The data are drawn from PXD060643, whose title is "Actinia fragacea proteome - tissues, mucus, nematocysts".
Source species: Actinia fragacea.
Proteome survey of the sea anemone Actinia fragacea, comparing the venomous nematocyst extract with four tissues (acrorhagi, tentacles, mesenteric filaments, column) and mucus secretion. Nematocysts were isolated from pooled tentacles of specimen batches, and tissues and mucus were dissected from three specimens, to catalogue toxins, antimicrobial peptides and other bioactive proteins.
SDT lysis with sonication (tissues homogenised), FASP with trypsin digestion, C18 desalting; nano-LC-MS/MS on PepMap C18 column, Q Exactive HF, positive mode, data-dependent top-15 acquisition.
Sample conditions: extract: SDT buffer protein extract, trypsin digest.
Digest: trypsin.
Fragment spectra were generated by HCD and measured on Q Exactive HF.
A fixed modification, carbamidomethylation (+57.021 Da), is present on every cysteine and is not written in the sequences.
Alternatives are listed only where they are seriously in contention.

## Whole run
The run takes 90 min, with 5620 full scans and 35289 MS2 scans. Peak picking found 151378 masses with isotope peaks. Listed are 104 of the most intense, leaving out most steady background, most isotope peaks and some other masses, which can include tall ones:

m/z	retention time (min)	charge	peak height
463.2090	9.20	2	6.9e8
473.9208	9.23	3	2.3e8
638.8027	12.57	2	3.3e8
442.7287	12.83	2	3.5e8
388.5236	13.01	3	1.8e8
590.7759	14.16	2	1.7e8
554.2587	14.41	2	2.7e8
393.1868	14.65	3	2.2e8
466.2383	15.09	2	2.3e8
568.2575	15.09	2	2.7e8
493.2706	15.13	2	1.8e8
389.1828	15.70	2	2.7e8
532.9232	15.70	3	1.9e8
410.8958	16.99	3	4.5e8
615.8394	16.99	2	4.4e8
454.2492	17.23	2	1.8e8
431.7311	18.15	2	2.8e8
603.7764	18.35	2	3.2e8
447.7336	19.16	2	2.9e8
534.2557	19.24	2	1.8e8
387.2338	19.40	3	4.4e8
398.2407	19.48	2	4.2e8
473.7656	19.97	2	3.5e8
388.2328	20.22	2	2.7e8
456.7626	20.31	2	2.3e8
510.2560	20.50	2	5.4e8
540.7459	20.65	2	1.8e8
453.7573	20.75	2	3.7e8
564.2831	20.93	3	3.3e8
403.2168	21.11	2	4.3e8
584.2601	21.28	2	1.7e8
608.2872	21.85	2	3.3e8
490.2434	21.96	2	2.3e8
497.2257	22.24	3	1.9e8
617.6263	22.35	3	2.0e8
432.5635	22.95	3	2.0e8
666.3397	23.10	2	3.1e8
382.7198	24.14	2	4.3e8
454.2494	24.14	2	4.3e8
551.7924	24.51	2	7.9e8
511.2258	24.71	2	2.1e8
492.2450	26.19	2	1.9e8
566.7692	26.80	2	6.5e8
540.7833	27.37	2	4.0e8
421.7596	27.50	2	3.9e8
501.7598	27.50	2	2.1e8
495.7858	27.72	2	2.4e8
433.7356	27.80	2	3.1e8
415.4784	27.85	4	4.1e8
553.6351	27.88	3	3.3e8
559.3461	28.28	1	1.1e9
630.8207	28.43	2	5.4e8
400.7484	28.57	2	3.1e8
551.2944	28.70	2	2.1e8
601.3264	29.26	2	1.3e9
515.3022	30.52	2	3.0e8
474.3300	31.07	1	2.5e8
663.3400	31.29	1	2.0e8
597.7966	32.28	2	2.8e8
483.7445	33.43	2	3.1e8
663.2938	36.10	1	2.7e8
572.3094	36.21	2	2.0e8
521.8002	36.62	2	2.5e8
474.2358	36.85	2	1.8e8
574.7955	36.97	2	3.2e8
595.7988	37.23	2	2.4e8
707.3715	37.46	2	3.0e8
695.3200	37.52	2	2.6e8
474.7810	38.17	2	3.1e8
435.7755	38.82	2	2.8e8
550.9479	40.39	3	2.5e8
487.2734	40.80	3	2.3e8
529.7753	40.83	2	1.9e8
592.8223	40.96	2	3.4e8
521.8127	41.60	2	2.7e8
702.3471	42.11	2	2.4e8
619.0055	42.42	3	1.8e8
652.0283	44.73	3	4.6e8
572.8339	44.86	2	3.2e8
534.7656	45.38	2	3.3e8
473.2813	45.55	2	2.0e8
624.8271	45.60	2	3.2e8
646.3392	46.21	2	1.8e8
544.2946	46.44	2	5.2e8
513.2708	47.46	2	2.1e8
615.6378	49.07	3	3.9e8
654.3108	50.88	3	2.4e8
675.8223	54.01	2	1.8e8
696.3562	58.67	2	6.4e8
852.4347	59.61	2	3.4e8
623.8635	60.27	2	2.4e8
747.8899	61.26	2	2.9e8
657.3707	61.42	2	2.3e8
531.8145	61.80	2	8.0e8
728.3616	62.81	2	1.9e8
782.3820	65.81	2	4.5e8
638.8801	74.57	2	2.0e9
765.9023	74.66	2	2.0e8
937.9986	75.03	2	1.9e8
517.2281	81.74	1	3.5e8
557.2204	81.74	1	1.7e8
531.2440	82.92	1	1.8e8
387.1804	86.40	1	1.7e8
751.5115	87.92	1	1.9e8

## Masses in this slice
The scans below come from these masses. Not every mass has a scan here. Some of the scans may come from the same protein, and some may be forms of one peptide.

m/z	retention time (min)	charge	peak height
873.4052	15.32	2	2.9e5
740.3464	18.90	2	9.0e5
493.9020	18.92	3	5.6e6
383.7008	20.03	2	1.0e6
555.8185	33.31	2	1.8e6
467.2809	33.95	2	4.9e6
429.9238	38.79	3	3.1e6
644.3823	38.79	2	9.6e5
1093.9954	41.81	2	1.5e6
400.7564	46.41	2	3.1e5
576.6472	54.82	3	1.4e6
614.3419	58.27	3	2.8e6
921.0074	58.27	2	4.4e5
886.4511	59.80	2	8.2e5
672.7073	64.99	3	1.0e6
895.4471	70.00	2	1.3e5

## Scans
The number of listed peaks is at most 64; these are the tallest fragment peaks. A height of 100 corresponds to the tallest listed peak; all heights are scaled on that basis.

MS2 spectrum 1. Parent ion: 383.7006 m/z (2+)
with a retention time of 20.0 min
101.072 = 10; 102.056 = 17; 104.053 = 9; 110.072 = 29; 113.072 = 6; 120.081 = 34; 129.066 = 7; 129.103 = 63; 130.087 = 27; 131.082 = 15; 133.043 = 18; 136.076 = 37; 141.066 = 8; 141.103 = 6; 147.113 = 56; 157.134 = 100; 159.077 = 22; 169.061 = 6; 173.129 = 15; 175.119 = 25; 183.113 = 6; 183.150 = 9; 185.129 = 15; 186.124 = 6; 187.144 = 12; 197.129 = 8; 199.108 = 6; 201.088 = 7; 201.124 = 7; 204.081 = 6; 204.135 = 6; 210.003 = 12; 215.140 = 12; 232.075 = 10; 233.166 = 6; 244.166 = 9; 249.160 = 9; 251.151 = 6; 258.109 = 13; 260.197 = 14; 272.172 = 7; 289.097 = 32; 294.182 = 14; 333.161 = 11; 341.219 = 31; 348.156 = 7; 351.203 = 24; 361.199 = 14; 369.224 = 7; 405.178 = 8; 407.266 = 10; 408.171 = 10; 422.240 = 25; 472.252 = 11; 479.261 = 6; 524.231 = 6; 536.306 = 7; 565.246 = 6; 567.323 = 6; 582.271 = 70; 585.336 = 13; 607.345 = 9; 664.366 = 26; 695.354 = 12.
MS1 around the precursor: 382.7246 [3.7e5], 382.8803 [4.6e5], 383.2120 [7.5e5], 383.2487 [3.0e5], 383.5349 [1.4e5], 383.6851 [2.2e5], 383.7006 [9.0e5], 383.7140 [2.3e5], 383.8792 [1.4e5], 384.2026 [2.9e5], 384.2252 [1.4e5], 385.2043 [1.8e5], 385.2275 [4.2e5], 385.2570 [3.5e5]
Proposed peptide: ALCAGFK
Confidence in the match: 99%
Ion assignments:
m/z 147.113: y1 +K
m/z 294.182: y2 +F
m/z 351.203: y3 +G
m/z 422.240: y4 +A
m/z 582.271: y5 +C
m/z 695.354: y6 +L
m/z 185.129: b2 +AL
m/z 129.103: y1-H2O
m/z 130.087: y1-NH3
m/z 565.246: y5-NH3
m/z 157.134: a2
m/z 289.097: int(CAG)
m/z 120.081: immonium F
m/z 133.043: immonium C(cam)

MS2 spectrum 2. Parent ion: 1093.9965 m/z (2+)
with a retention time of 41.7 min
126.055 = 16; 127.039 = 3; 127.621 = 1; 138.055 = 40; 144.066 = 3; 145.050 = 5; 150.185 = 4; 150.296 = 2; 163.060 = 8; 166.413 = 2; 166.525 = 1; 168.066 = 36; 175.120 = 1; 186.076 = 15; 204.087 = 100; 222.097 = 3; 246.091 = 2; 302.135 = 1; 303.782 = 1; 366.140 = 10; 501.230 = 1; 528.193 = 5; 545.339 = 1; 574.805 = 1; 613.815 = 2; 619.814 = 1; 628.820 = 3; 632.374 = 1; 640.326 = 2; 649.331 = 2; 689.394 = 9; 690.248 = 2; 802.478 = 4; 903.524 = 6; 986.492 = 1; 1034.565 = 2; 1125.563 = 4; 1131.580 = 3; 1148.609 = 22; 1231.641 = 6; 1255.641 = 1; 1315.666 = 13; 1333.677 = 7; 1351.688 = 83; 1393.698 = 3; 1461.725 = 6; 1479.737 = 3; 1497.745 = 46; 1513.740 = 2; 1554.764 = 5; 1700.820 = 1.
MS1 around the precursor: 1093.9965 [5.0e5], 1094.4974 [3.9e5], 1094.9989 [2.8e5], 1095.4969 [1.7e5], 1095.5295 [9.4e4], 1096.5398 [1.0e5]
Proposed peptide: N[+1038.3751]MTIGSGLLSR
Confidence in the match: 90%
Ion assignments:
m/z 175.120: y1 +R
m/z 545.339: y5
m/z 632.374: y6 +S
m/z 689.394: y7 +G
m/z 802.478: y8 +I
m/z 903.524: y9 +T
m/z 1034.565: y10 +M
m/z 246.091: b2 +NM
m/z 138.055: oxonium HexNAc fragment
m/z 144.066: oxonium HexNAc fragment
m/z 168.066: oxonium HexNAc-2H2O
m/z 186.076: oxonium HexNAc-H2O
m/z 204.087: oxonium HexNAc
m/z 366.140: oxonium HexHexNAc
m/z 528.193: oxonium Hex2HexNAc
m/z 574.805: Y0++
m/z 1148.609: Y0
m/z 1351.688: Y1
m/z 1497.745: Y1+Fuc
m/z 1554.764: Y2
m/z 1700.820: Y2+Fuc

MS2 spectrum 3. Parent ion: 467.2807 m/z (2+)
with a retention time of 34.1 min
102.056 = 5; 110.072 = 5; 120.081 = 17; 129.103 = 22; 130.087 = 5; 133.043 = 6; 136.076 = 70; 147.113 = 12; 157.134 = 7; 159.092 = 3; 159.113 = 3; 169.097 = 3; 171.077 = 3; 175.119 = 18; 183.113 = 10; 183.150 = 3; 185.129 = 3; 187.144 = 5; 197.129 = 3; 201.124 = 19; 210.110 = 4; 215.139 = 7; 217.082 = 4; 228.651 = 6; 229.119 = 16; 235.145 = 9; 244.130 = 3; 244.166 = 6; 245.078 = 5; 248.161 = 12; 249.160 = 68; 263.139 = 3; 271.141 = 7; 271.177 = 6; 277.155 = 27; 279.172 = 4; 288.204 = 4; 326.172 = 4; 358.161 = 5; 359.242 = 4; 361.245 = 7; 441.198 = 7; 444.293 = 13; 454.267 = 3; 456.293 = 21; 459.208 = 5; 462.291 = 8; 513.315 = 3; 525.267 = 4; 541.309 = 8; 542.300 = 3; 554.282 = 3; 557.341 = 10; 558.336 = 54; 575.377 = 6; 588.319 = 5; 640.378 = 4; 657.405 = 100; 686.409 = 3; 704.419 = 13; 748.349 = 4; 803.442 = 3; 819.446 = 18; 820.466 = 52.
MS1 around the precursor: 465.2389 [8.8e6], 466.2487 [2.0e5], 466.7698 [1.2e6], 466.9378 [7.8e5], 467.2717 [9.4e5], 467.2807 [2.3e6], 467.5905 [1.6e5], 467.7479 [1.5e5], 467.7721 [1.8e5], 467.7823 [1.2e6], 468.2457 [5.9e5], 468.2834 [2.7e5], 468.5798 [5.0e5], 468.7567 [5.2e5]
Proposed peptide: IYVNGVLR
Confidence in the match: 99%
Ion assignments:
m/z 175.119: y1 +R
m/z 288.204: y2 +L
m/z 444.293: y4 +GV
m/z 558.336: y5 +N
m/z 657.405: y6 +V
m/z 820.466: y7 +Y
m/z 277.155: b2 +IY
m/z 271.177: y2-NH3
m/z 541.309: y5-NH3
m/z 640.378: y6-NH3
m/z 803.442: y7-NH3
m/z 249.160: a2
m/z 235.145: int(YV-CO)
m/z 263.139: int(YV)
m/z 271.141: int(VNG)
m/z 136.076: immonium Y

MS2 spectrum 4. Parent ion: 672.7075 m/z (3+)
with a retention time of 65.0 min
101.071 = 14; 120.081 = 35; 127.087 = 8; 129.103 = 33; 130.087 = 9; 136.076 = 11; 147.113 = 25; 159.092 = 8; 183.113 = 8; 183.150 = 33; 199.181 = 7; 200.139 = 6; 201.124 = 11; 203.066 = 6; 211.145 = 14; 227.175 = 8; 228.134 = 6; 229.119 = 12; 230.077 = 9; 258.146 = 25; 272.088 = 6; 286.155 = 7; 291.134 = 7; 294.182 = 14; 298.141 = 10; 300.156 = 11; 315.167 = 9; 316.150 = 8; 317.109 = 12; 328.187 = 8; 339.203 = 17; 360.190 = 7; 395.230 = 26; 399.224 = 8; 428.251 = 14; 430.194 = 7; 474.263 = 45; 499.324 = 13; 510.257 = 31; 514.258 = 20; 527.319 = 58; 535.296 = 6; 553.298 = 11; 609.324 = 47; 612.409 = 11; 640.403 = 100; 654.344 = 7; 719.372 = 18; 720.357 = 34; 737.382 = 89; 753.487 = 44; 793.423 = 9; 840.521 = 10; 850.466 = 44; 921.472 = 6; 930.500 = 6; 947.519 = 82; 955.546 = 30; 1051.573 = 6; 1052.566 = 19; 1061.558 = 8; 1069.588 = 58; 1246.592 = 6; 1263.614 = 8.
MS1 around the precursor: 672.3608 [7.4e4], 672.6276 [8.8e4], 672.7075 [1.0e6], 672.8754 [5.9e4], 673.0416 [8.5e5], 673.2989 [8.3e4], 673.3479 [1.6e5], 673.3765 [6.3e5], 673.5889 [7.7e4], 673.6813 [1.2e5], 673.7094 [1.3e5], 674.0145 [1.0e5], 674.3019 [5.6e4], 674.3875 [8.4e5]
Proposed peptide: KADLVILSDNPLQVDTFK
Confidence in the match: 99%
Ion assignments:
m/z 147.113: y1 +K
m/z 294.182: y2 +F
m/z 395.230: y3 +T
m/z 510.257: y4 +D
m/z 609.324: y5 +V
m/z 737.382: y6 +Q
m/z 850.466: y7 +L
m/z 947.519: y8 +P
m/z 474.263: y8++
m/z 1061.558: y9 +N
m/z 1263.614: y11 +SD
m/z 200.139: b2 +KA
m/z 315.167: b3 +D
m/z 428.251: b4 +L
m/z 527.319: b5 +V
m/z 640.403: b6 +I
m/z 753.487: b7 +L
m/z 840.521: b8 +S
m/z 955.546: b9 +D
m/z 1069.588: b10 +N
m/z 535.296: b10++
m/z 129.103: y1-H2O
m/z 130.087: y1-NH3
m/z 719.372: y6-H2O
m/z 720.357: y6-NH3
m/z 360.190: y6-H2O++
m/z 930.500: y8-NH3
m/z 1246.592: y11-NH3
m/z 183.113: b2-NH3
m/z 298.141: b3-NH3
m/z 1051.573: b10-H2O
m/z 1052.566: b10-NH3
m/z 499.324: a5
m/z 612.409: a6
m/z 183.150: int(PL-CO)
m/z 199.181: int(IL-CO)
m/z 201.124: int(LS)
m/z 203.066: int(SD)
m/z 211.145: int(PL)
m/z 227.175: int(IL)
m/z 228.134: int(QV)
m/z 229.119: int(DL)
m/z 230.077: int(DN)
m/z 300.156: int(ADL)
m/z 316.150: int(LSD)
m/z 317.109: int(SDN)
m/z 328.187: int(DLV)
m/z 339.203: int(PLQ)
m/z 399.224: int(ADLV)
m/z 430.194: int(LSDN)
m/z 553.298: int(PLQVD)
m/z 654.344: int(PLQVDT)
m/z 101.071: immonium Q
m/z 120.081: immonium F

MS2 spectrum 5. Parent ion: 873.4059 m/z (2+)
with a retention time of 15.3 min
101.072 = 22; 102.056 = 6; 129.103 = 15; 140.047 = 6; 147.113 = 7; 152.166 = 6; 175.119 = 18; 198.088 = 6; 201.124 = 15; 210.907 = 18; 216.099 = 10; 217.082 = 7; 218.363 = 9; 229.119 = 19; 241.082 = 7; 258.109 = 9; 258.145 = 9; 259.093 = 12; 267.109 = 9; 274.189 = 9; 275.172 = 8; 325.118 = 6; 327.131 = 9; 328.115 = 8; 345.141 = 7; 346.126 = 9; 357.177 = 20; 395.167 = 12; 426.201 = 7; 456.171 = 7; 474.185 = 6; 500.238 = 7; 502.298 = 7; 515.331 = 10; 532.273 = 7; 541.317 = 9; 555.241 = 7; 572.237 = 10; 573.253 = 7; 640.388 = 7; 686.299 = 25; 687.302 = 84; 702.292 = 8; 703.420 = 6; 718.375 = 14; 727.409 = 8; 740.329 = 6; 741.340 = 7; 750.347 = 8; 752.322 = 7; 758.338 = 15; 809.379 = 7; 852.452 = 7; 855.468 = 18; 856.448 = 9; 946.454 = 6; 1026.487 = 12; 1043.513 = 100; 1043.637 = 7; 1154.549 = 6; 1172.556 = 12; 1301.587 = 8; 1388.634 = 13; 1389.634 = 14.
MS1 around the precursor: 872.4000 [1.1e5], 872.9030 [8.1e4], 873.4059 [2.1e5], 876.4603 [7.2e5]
Proposed peptide: VEQSEEPNNSENLQK selected as M+1
Confidence in the match: 99%
Ion assignments:
m/z 147.113: y1 +K
m/z 275.172: y2 +Q
m/z 502.298: y4 +NL
m/z 718.375: y6 +SE
m/z 946.454: y8 +NN
m/z 1043.513: y9 +P
m/z 1172.556: y10 +E
m/z 1301.587: y11 +E
m/z 1388.634: y12 +S
m/z 229.119: b2 +VE
m/z 357.177: b3 +Q
m/z 573.253: b5 +SE
m/z 702.292: b6 +E
m/z 129.103: y1-H2O
m/z 258.145: y2-NH3
m/z 1026.487: y9-NH3
m/z 1154.549: y10-H2O
m/z 686.299: y12-NH3++
m/z 426.201: b4-H2O
m/z 555.241: b5-H2O
m/z 201.124: a2
m/z 198.088: int(QS-H2O)
m/z 216.099: int(QS)
m/z 217.082: int(SE)
m/z 241.082: int(EE-H2O)
m/z 258.109: int(EQ)
m/z 259.093: int(EE)
m/z 327.131: int(EQS-H2O)
m/z 328.115: int(SEE-H2O)
m/z 345.141: int(EQS)
m/z 346.126: int(SEE)
m/z 474.185: int(EQSE)
m/z 101.072: immonium Q
m/z 102.056: immonium E
m/z 1389.634: y12 iso1

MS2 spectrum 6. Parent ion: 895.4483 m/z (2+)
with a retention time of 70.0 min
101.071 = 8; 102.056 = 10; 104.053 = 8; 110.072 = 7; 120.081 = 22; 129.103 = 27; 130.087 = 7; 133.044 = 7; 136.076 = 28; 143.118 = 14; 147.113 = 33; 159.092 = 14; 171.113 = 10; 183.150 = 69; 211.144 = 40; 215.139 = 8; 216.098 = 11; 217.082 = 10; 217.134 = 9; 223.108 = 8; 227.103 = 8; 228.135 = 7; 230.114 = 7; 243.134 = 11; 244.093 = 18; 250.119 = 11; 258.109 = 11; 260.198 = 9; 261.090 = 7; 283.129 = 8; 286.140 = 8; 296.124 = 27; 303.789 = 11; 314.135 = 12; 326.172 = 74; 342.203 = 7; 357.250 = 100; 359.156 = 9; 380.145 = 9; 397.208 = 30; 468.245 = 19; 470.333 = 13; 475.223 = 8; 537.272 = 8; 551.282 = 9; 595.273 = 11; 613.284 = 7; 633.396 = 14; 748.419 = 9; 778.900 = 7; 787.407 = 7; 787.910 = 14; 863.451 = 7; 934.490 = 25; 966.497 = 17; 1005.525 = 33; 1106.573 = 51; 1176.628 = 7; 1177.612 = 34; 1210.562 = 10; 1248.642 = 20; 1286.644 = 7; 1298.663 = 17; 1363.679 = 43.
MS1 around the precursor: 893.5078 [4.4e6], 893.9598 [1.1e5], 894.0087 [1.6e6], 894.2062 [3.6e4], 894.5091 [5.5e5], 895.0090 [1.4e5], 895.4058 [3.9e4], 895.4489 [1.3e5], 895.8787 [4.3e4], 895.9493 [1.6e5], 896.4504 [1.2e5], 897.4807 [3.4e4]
Proposed peptide: DTPIDAATAADDYLPLK
Confidence in the match: 99%
Ion assignments:
m/z 147.113: y1 +K
m/z 260.198: y2 +L
m/z 357.250: y3 +P
m/z 470.333: y4 +L
m/z 633.396: y5 +Y
m/z 748.419: y6 +D
m/z 863.451: y7 +D
m/z 934.490: y8 +A
m/z 1005.525: y9 +A
m/z 1106.573: y10 +T
m/z 1177.612: y11 +A
m/z 1248.642: y12 +A
m/z 1363.679: y13 +D
m/z 787.407: y15++ +PI
m/z 217.082: b2 +DT
m/z 314.135: b3 +P
m/z 613.284: b6 +IDA
m/z 129.103: y1-H2O
m/z 130.087: y1-NH3
m/z 778.900: y15-NH3++
m/z 296.124: b3-H2O
m/z 595.273: b6-H2O
m/z 286.140: a3
m/z 183.150: int(PI-CO)
m/z 211.144: int(PI)
m/z 258.109: int(DAA)
m/z 326.172: int(PID)
m/z 359.156: int(DAAT)
m/z 397.208: int(PIDA)
m/z 468.245: int(PIDAA)
m/z 136.076: immonium Y

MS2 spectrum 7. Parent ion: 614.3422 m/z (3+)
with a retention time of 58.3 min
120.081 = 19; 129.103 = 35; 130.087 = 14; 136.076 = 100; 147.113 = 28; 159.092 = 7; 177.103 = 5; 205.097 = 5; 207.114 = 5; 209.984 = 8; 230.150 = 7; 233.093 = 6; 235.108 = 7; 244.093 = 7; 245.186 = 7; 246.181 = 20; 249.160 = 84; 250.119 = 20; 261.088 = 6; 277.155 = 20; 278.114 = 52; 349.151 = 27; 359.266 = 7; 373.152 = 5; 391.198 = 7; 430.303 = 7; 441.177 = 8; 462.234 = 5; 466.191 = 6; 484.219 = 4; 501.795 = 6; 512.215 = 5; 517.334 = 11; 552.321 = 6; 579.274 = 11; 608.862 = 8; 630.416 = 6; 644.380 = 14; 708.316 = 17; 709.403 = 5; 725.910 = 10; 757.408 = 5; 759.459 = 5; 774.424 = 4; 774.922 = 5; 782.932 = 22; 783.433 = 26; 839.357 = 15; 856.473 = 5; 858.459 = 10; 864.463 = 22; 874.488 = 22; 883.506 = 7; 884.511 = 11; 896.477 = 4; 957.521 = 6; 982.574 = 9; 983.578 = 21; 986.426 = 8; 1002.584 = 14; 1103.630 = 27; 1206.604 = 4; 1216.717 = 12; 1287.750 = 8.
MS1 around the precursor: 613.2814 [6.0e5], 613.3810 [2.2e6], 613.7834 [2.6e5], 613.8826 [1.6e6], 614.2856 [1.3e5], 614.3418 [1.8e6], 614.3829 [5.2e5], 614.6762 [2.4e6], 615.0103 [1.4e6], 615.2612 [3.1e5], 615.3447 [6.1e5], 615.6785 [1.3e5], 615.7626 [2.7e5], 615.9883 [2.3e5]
Proposed peptide: IYNYALTKDEISALVK
Confidence in the match: 99%
Ion assignments:
m/z 147.113: y1 +K
m/z 246.181: y2 +V
m/z 359.266: y3 +L
m/z 430.303: y4 +A
m/z 517.334: y5 +S
m/z 630.416: y6 +I
m/z 759.459: y7 +E
m/z 874.488: y8 +D
m/z 1002.584: y9 +K
m/z 501.795: y9++
m/z 1103.630: y10 +T
m/z 552.321: y10++
m/z 1216.717: y11 +L
m/z 608.862: y11++
m/z 1287.750: y12 +A
m/z 644.380: y12++
m/z 725.910: y13++ +Y
m/z 782.932: y14++ +N
m/z 864.463: y15++ +Y
m/z 277.155: b2 +IY
m/z 391.198: b3 +N
m/z 129.103: y1-H2O
m/z 130.087: y1-NH3
m/z 856.473: y8-H2O
m/z 774.424: y14-NH3++
m/z 249.160: a2
m/z 207.114: int(YA-CO)
m/z 230.150: int(TK)
m/z 235.108: int(YA)
m/z 250.119: int(YN-CO)
m/z 278.114: int(YN)
m/z 349.151: int(NYA)
m/z 441.177: int(YNY)
m/z 462.234: int(NYAL)
m/z 512.215: int(YNYA)
m/z 136.076: immonium Y
m/z 774.922: y14-NH3++ iso1
m/z 783.433: y14++ iso1

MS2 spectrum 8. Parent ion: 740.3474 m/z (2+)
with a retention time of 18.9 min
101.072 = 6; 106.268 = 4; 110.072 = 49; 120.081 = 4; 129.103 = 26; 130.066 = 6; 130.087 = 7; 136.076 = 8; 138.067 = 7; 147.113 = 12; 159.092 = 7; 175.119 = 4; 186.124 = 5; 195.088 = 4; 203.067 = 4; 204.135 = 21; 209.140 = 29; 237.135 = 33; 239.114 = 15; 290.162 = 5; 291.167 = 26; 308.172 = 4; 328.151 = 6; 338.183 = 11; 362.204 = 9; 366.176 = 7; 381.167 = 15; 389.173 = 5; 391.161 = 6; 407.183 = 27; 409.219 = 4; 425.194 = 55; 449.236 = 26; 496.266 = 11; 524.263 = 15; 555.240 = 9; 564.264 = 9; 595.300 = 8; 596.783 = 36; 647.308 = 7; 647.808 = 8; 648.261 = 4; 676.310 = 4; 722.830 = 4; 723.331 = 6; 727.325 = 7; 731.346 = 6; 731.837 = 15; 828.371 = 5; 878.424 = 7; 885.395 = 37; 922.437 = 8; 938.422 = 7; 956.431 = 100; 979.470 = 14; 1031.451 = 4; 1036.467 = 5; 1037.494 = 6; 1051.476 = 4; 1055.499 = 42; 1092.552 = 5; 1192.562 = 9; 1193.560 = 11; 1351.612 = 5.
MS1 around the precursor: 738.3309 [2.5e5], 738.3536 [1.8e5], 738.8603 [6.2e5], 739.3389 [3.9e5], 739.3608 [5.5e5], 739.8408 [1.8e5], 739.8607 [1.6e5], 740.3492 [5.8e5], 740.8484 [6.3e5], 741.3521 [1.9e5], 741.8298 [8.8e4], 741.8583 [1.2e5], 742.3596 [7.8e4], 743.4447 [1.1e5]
Proposed peptide: WTHVAGTYDSASGK
Confidence in the match: 99%
Ion assignments:
m/z 147.113: y1 +K
m/z 204.135: y2 +G
m/z 291.167: y3 +S
m/z 362.204: y4 +A
m/z 449.236: y5 +S
m/z 564.264: y6 +D
m/z 727.325: y7 +Y
m/z 828.371: y8 +T
m/z 885.395: y9 +G
m/z 956.431: y10 +A
m/z 1055.499: y11 +V
m/z 1192.562: y12 +H
m/z 596.783: y12++
m/z 647.308: y13++ +T
m/z 425.194: b3 +WTH
m/z 524.263: b4 +V
m/z 595.300: b5 +A
m/z 1031.451: b9
m/z 129.103: y1-H2O
m/z 130.087: y1-NH3
m/z 186.124: y2-H2O
m/z 938.422: y10-H2O
m/z 1037.494: y11-H2O
m/z 407.183: b3-H2O
m/z 496.266: a4
m/z 731.346: precursor-H2O++
m/z 731.837: precursor-NH3++
m/z 203.067: int(DS)
m/z 209.140: int(HV-CO)
m/z 237.135: int(HV)
m/z 239.114: int(TH)
m/z 308.172: int(HVA)
m/z 338.183: int(THV)
m/z 409.219: int(THVA)
m/z 110.072: immonium H
m/z 136.076: immonium Y
m/z 159.092: immonium W
m/z 647.808: y13++ iso1
m/z 1193.560: y12 iso1

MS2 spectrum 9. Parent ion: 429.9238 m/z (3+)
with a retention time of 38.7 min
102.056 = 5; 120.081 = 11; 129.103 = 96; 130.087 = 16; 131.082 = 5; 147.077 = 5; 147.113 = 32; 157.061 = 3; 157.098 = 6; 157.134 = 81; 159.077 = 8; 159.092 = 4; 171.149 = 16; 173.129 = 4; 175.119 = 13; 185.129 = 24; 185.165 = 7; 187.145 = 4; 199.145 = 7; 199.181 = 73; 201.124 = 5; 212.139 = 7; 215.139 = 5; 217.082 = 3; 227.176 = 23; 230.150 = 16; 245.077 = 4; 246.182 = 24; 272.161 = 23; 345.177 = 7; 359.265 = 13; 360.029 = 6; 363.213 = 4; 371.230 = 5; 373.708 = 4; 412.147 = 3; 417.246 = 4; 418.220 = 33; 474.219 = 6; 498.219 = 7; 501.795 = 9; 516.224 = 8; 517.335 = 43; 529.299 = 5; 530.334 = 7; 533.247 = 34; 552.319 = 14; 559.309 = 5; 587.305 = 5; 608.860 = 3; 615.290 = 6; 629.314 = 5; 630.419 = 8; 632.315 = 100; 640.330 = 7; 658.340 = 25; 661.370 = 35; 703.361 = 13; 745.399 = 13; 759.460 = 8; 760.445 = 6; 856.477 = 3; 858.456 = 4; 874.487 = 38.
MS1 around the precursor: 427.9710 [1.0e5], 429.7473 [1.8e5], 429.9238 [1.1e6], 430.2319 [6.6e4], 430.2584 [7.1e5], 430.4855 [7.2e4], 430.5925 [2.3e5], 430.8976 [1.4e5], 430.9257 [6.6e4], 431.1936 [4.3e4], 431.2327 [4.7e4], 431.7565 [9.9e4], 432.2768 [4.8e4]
Relative to scan 7, this peptide measures about 553.26 Da lighter. The peaks in common include that scan's y3, y5, y6, y7, y8, y9++, y10++ and y11++.
Proposed peptide: ALTKDEISALVK
Confidence in the match: 99%
Ion assignments:
m/z 147.113: y1 +K
m/z 246.182: y2 +V
m/z 359.265: y3 +L
m/z 517.335: y5 +SA
m/z 630.419: y6 +I
m/z 759.460: y7 +E
m/z 874.487: y8 +D
m/z 501.795: y9++ +K
m/z 552.319: y10++ +T
m/z 608.860: y11++ +L
m/z 185.129: b2 +AL
m/z 529.299: b5 +TKD
m/z 658.340: b6 +E
m/z 858.456: b8 +IS
m/z 129.103: y1-H2O
m/z 130.087: y1-NH3
m/z 371.230: y7-H2O++
m/z 856.477: y8-H2O
m/z 640.330: b6-H2O
m/z 157.134: a2
m/z 272.161: int(ISA)
m/z 345.177: int(TKD)
m/z 474.219: int(TKDE)
m/z 102.056: immonium E

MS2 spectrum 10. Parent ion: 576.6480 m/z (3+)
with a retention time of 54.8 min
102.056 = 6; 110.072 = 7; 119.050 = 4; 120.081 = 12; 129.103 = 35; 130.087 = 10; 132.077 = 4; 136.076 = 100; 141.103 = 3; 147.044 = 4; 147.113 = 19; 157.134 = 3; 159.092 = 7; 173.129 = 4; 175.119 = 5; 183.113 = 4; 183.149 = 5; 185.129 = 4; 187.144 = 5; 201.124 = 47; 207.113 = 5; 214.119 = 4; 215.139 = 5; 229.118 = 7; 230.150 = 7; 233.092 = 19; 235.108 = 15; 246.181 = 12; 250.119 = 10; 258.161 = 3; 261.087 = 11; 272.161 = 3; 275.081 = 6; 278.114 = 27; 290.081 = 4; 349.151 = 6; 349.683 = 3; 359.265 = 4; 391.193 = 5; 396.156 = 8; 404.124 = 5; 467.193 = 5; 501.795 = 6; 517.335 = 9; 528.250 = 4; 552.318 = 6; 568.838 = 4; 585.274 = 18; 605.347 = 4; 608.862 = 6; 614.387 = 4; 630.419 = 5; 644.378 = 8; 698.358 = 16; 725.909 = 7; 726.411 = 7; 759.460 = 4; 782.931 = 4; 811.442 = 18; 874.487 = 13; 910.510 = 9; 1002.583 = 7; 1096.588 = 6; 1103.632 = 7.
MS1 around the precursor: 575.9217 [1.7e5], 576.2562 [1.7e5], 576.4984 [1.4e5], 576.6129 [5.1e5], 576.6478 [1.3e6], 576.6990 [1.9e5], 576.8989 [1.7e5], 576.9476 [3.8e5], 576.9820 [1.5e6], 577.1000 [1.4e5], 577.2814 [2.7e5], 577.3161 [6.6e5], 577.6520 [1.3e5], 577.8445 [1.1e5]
Against scan 7, this peptide measures about 113.08 Da lighter. The peaks in common include scan 7's y9, y9++, y10, y10++, y11++, y12++, y13++ and y14++. Moved by the same mass: that scan's b3 to 278.114 (b2 here).
Proposed peptide: YNYALTKDEISALVK
Confidence in the match: 99%
Ion assignments:
m/z 147.113: y1 +K
m/z 246.181: y2 +V
m/z 359.265: y3 +L
m/z 517.335: y5 +SA
m/z 630.419: y6 +I
m/z 759.460: y7 +E
m/z 874.487: y8 +D
m/z 1002.583: y9 +K
m/z 501.795: y9++
m/z 1103.632: y10 +T
m/z 552.318: y10++
m/z 608.862: y11++ +L
m/z 644.378: y12++ +A
m/z 725.909: y13++ +Y
m/z 782.931: y14++ +N
m/z 278.114: b2 +YN
m/z 129.103: y1-H2O
m/z 130.087: y1-NH3
m/z 261.087: b2-NH3
m/z 250.119: a2
m/z 157.134: int(AL-CO)
m/z 173.129: int(IS-CO)
m/z 183.113: int(IS-H2O)
m/z 185.129: int(AL)
m/z 187.144: int(LT-CO)
m/z 201.124: int(IS)
m/z 207.113: int(YA-CO)
m/z 215.139: int(LT)
m/z 230.150: int(TK)
m/z 235.108: int(YA)
m/z 272.161: int(ISA)
m/z 349.151: int(NYA)
m/z 102.056: immonium E
m/z 136.076: immonium Y
m/z 726.411: y13++ iso1

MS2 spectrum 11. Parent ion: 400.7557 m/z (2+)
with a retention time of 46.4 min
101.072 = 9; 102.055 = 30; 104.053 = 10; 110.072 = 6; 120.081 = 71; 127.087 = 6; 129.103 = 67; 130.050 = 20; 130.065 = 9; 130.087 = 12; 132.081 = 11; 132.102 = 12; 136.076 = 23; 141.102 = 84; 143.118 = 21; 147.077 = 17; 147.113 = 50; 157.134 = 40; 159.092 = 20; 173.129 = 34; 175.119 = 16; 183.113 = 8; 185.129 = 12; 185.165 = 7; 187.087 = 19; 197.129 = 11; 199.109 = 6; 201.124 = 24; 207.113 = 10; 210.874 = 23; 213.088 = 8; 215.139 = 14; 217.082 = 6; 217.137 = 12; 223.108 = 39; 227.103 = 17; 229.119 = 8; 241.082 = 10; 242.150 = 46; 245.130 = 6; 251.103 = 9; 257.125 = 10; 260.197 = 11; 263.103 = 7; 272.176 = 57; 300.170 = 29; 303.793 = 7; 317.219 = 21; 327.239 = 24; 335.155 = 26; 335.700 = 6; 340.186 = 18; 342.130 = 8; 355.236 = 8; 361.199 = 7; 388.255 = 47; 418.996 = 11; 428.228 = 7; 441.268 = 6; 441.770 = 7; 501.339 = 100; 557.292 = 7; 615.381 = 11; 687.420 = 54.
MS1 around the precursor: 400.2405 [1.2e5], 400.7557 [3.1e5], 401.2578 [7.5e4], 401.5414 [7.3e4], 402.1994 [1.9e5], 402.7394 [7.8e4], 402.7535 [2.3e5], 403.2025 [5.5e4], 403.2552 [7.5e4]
Proposed peptide: LWIAGIK
Confidence in the match: 95%
Ion assignments:
m/z 147.113: y1 +K
m/z 260.197: y2 +I
m/z 317.219: y3 +G
m/z 388.255: y4 +A
m/z 501.339: y5 +I
m/z 687.420: y6 +W
m/z 300.170: b2 +LW
m/z 129.103: y1-H2O
m/z 130.087: y1-NH3
m/z 335.700: y6-NH3++
m/z 272.176: a2
m/z 242.150: int(IAG)
m/z 355.236: int(IAGI)
m/z 428.228: int(WIAG)
m/z 159.092: immonium W

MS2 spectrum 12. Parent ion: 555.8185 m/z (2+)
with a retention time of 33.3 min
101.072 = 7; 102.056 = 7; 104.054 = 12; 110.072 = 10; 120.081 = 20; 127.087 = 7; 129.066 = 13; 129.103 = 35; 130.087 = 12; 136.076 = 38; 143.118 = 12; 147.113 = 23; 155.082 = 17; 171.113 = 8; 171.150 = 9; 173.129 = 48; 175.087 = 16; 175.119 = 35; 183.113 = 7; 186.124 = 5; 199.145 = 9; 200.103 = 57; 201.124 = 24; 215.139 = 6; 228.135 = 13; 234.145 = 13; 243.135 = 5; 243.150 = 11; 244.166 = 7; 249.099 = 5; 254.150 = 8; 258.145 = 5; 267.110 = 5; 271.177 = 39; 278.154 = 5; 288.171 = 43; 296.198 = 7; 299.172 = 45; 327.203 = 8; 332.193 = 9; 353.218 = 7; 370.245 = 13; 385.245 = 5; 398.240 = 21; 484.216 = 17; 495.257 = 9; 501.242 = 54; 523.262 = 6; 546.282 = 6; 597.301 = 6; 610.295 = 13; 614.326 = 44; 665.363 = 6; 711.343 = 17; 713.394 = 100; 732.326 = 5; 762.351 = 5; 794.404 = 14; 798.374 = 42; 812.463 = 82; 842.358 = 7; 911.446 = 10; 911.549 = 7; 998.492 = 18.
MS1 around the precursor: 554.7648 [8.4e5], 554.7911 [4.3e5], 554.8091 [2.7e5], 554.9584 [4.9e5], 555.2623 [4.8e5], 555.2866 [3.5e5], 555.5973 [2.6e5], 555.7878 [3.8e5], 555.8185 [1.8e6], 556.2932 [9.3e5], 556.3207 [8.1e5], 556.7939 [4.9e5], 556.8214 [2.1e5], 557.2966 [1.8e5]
Proposed peptide: AGAVVVLPNDR
Confidence in the match: 99%
Ion assignments:
m/z 175.119: y1 +R
m/z 501.242: y4 +PND
m/z 614.326: y5 +L
m/z 713.394: y6 +V
m/z 812.463: y7 +V
m/z 129.066: b2 +AG
m/z 200.103: b3 +A
m/z 299.172: b4 +V
m/z 398.240: b5 +V
m/z 484.216: y4-NH3
m/z 597.301: y5-NH3
m/z 101.072: a2
m/z 271.177: a4
m/z 370.245: a5
m/z 143.118: int(AV-CO)
m/z 171.113: int(AV)
m/z 171.150: int(VV-CO)
m/z 199.145: int(VV)
m/z 228.135: int(GAV)
m/z 327.203: int(GAVV)
Probably mixed in: ISISTSGGSFR, 2+, precursor 556.29. Ions: b2 201.124, y5 523.262, y6 610.295, y7 711.343, y8 798.374, y10 998.492

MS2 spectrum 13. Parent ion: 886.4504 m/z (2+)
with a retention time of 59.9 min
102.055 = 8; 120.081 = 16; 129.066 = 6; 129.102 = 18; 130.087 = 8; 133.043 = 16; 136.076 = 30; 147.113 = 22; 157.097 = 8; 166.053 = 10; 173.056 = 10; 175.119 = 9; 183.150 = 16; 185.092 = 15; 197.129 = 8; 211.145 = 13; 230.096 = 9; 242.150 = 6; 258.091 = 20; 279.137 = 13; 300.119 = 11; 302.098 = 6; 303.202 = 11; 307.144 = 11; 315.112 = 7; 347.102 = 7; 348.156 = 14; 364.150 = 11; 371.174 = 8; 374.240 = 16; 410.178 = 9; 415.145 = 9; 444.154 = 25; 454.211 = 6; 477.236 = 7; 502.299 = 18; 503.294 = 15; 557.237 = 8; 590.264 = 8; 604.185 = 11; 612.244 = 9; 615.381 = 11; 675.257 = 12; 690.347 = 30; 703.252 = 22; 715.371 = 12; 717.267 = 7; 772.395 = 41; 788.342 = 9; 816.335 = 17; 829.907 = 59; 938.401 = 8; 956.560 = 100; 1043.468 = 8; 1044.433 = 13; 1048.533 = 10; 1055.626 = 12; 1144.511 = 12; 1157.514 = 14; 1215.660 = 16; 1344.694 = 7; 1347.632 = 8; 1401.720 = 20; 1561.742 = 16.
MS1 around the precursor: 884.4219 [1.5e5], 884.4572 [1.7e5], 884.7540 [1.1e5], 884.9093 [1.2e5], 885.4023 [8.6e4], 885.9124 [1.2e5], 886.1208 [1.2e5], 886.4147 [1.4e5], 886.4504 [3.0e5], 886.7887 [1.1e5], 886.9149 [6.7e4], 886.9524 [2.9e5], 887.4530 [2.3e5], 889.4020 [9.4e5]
Proposed peptide: IPCGECVPMLIQAGVK
Confidence in the match: 99%
Ion assignments:
m/z 147.113: y1 +K
m/z 303.202: y3 +GV
m/z 374.240: y4 +A
m/z 502.299: y5 +Q
m/z 615.381: y6 +I
m/z 956.560: y9 +PML
m/z 1055.626: y10 +V
m/z 1215.660: y11 +C
m/z 1344.694: y12 +E
m/z 1401.720: y13 +G
m/z 1561.742: y14 +C
m/z 829.907: y15++ +P
m/z 211.145: b2 +IP
m/z 371.174: b3 +C
m/z 557.237: b5 +GE
m/z 717.267: b6 +C
m/z 816.335: b7 +V
m/z 1044.433: b9 +PM
m/z 1157.514: b10 +L
m/z 129.102: y1-H2O
m/z 130.087: y1-NH3
m/z 183.150: a2
m/z 788.342: a7
m/z 129.066: int(AG)
m/z 157.097: int(GV)
m/z 197.129: int(VP)
m/z 230.096: int(PC-CO)
m/z 242.150: int(IQ)
m/z 258.091: int(PC)
m/z 315.112: int(PCG)
m/z 347.102: int(CGE)
m/z 444.154: int(PCGE)
m/z 604.185: int(PCGEC)
m/z 703.252: int(PCGECV)
m/z 102.055: immonium E
m/z 133.043: immonium C(cam)

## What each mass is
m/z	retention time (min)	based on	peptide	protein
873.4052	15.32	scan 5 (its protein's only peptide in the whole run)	VEQSEEPNNSENLQK selected as M+1	Immunoglobulin-binding protein 1-like (A0A6P8IDQ5) (rests on one peptide)
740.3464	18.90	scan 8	WTHVAGTYDSASGK	Uncharacterized protein LOC116289442 (A0A6P8H761)
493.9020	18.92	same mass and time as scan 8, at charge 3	WTHVAGTYDSASGK	Uncharacterized protein LOC116289442 (A0A6P8H761)
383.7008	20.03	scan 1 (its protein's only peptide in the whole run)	ALCAGFK	Transmembrane protease serine 9-like (A0A6P8HQ32) (rests on one peptide)
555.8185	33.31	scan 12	AGAVVVLPNDR	dCMP deaminase (A0A6P8ITV8)
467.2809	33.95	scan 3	IYVNGVLR	Uncharacterized protein LOC116289442 (A0A6P8H761)
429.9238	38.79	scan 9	ALTKDEISALVK	Uncharacterized protein LOC116289442 (A0A6P8H761)
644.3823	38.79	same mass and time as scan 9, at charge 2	ALTKDEISALVK	Uncharacterized protein LOC116289442 (A0A6P8H761)
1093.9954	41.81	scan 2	N[+1038.3751]MTIGSGLLSR	Uncharacterized protein LOC116289442 (A0A6P8H761)
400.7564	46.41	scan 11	LWIAGIK	Protein LONG AFTER FAR-RED 3-like (A0A6P8I8H4)
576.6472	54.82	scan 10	YNYALTKDEISALVK	Uncharacterized protein LOC116289442 (A0A6P8H761)
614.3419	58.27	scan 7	IYNYALTKDEISALVK	Uncharacterized protein LOC116289442 (A0A6P8H761)
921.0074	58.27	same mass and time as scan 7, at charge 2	IYNYALTKDEISALVK	Uncharacterized protein LOC116289442 (A0A6P8H761)
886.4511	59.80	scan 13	IPCGECVPMLIQAGVK	dCMP deaminase (A0A6P8ITV8)
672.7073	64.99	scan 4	KADLVILSDNPLQVDTFK	Protein LONG AFTER FAR-RED 3-like (A0A6P8I8H4)
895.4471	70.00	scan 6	DTPIDAATAADDYLPLK	Uncharacterized protein LOC116289442 (A0A6P8H761)

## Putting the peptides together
- Scans 2, 3, 6, 7, 8, 9 and 10: 7 peptides of Uncharacterized protein LOC116289442 (LOC116289442, A0A6P8H761, Actinia tenebrosa). These scans cover residues 174-187, 190-208, 234-249 and 275-291 of its 320 residues.
- Scans 4 and 11: 2 peptides of Protein LONG AFTER FAR-RED 3-like (LOC116297301, A0A6P8I8H4, Actinia tenebrosa). These scans cover residues 333-339 and 564-581 of its 601 residues.
- Scans 12 and 13: 2 peptides of dCMP deaminase (LOC116304817, A0A6P8ITV8, Actinia tenebrosa). These scans cover residues 74-84 and 412-427 of its 462 residues.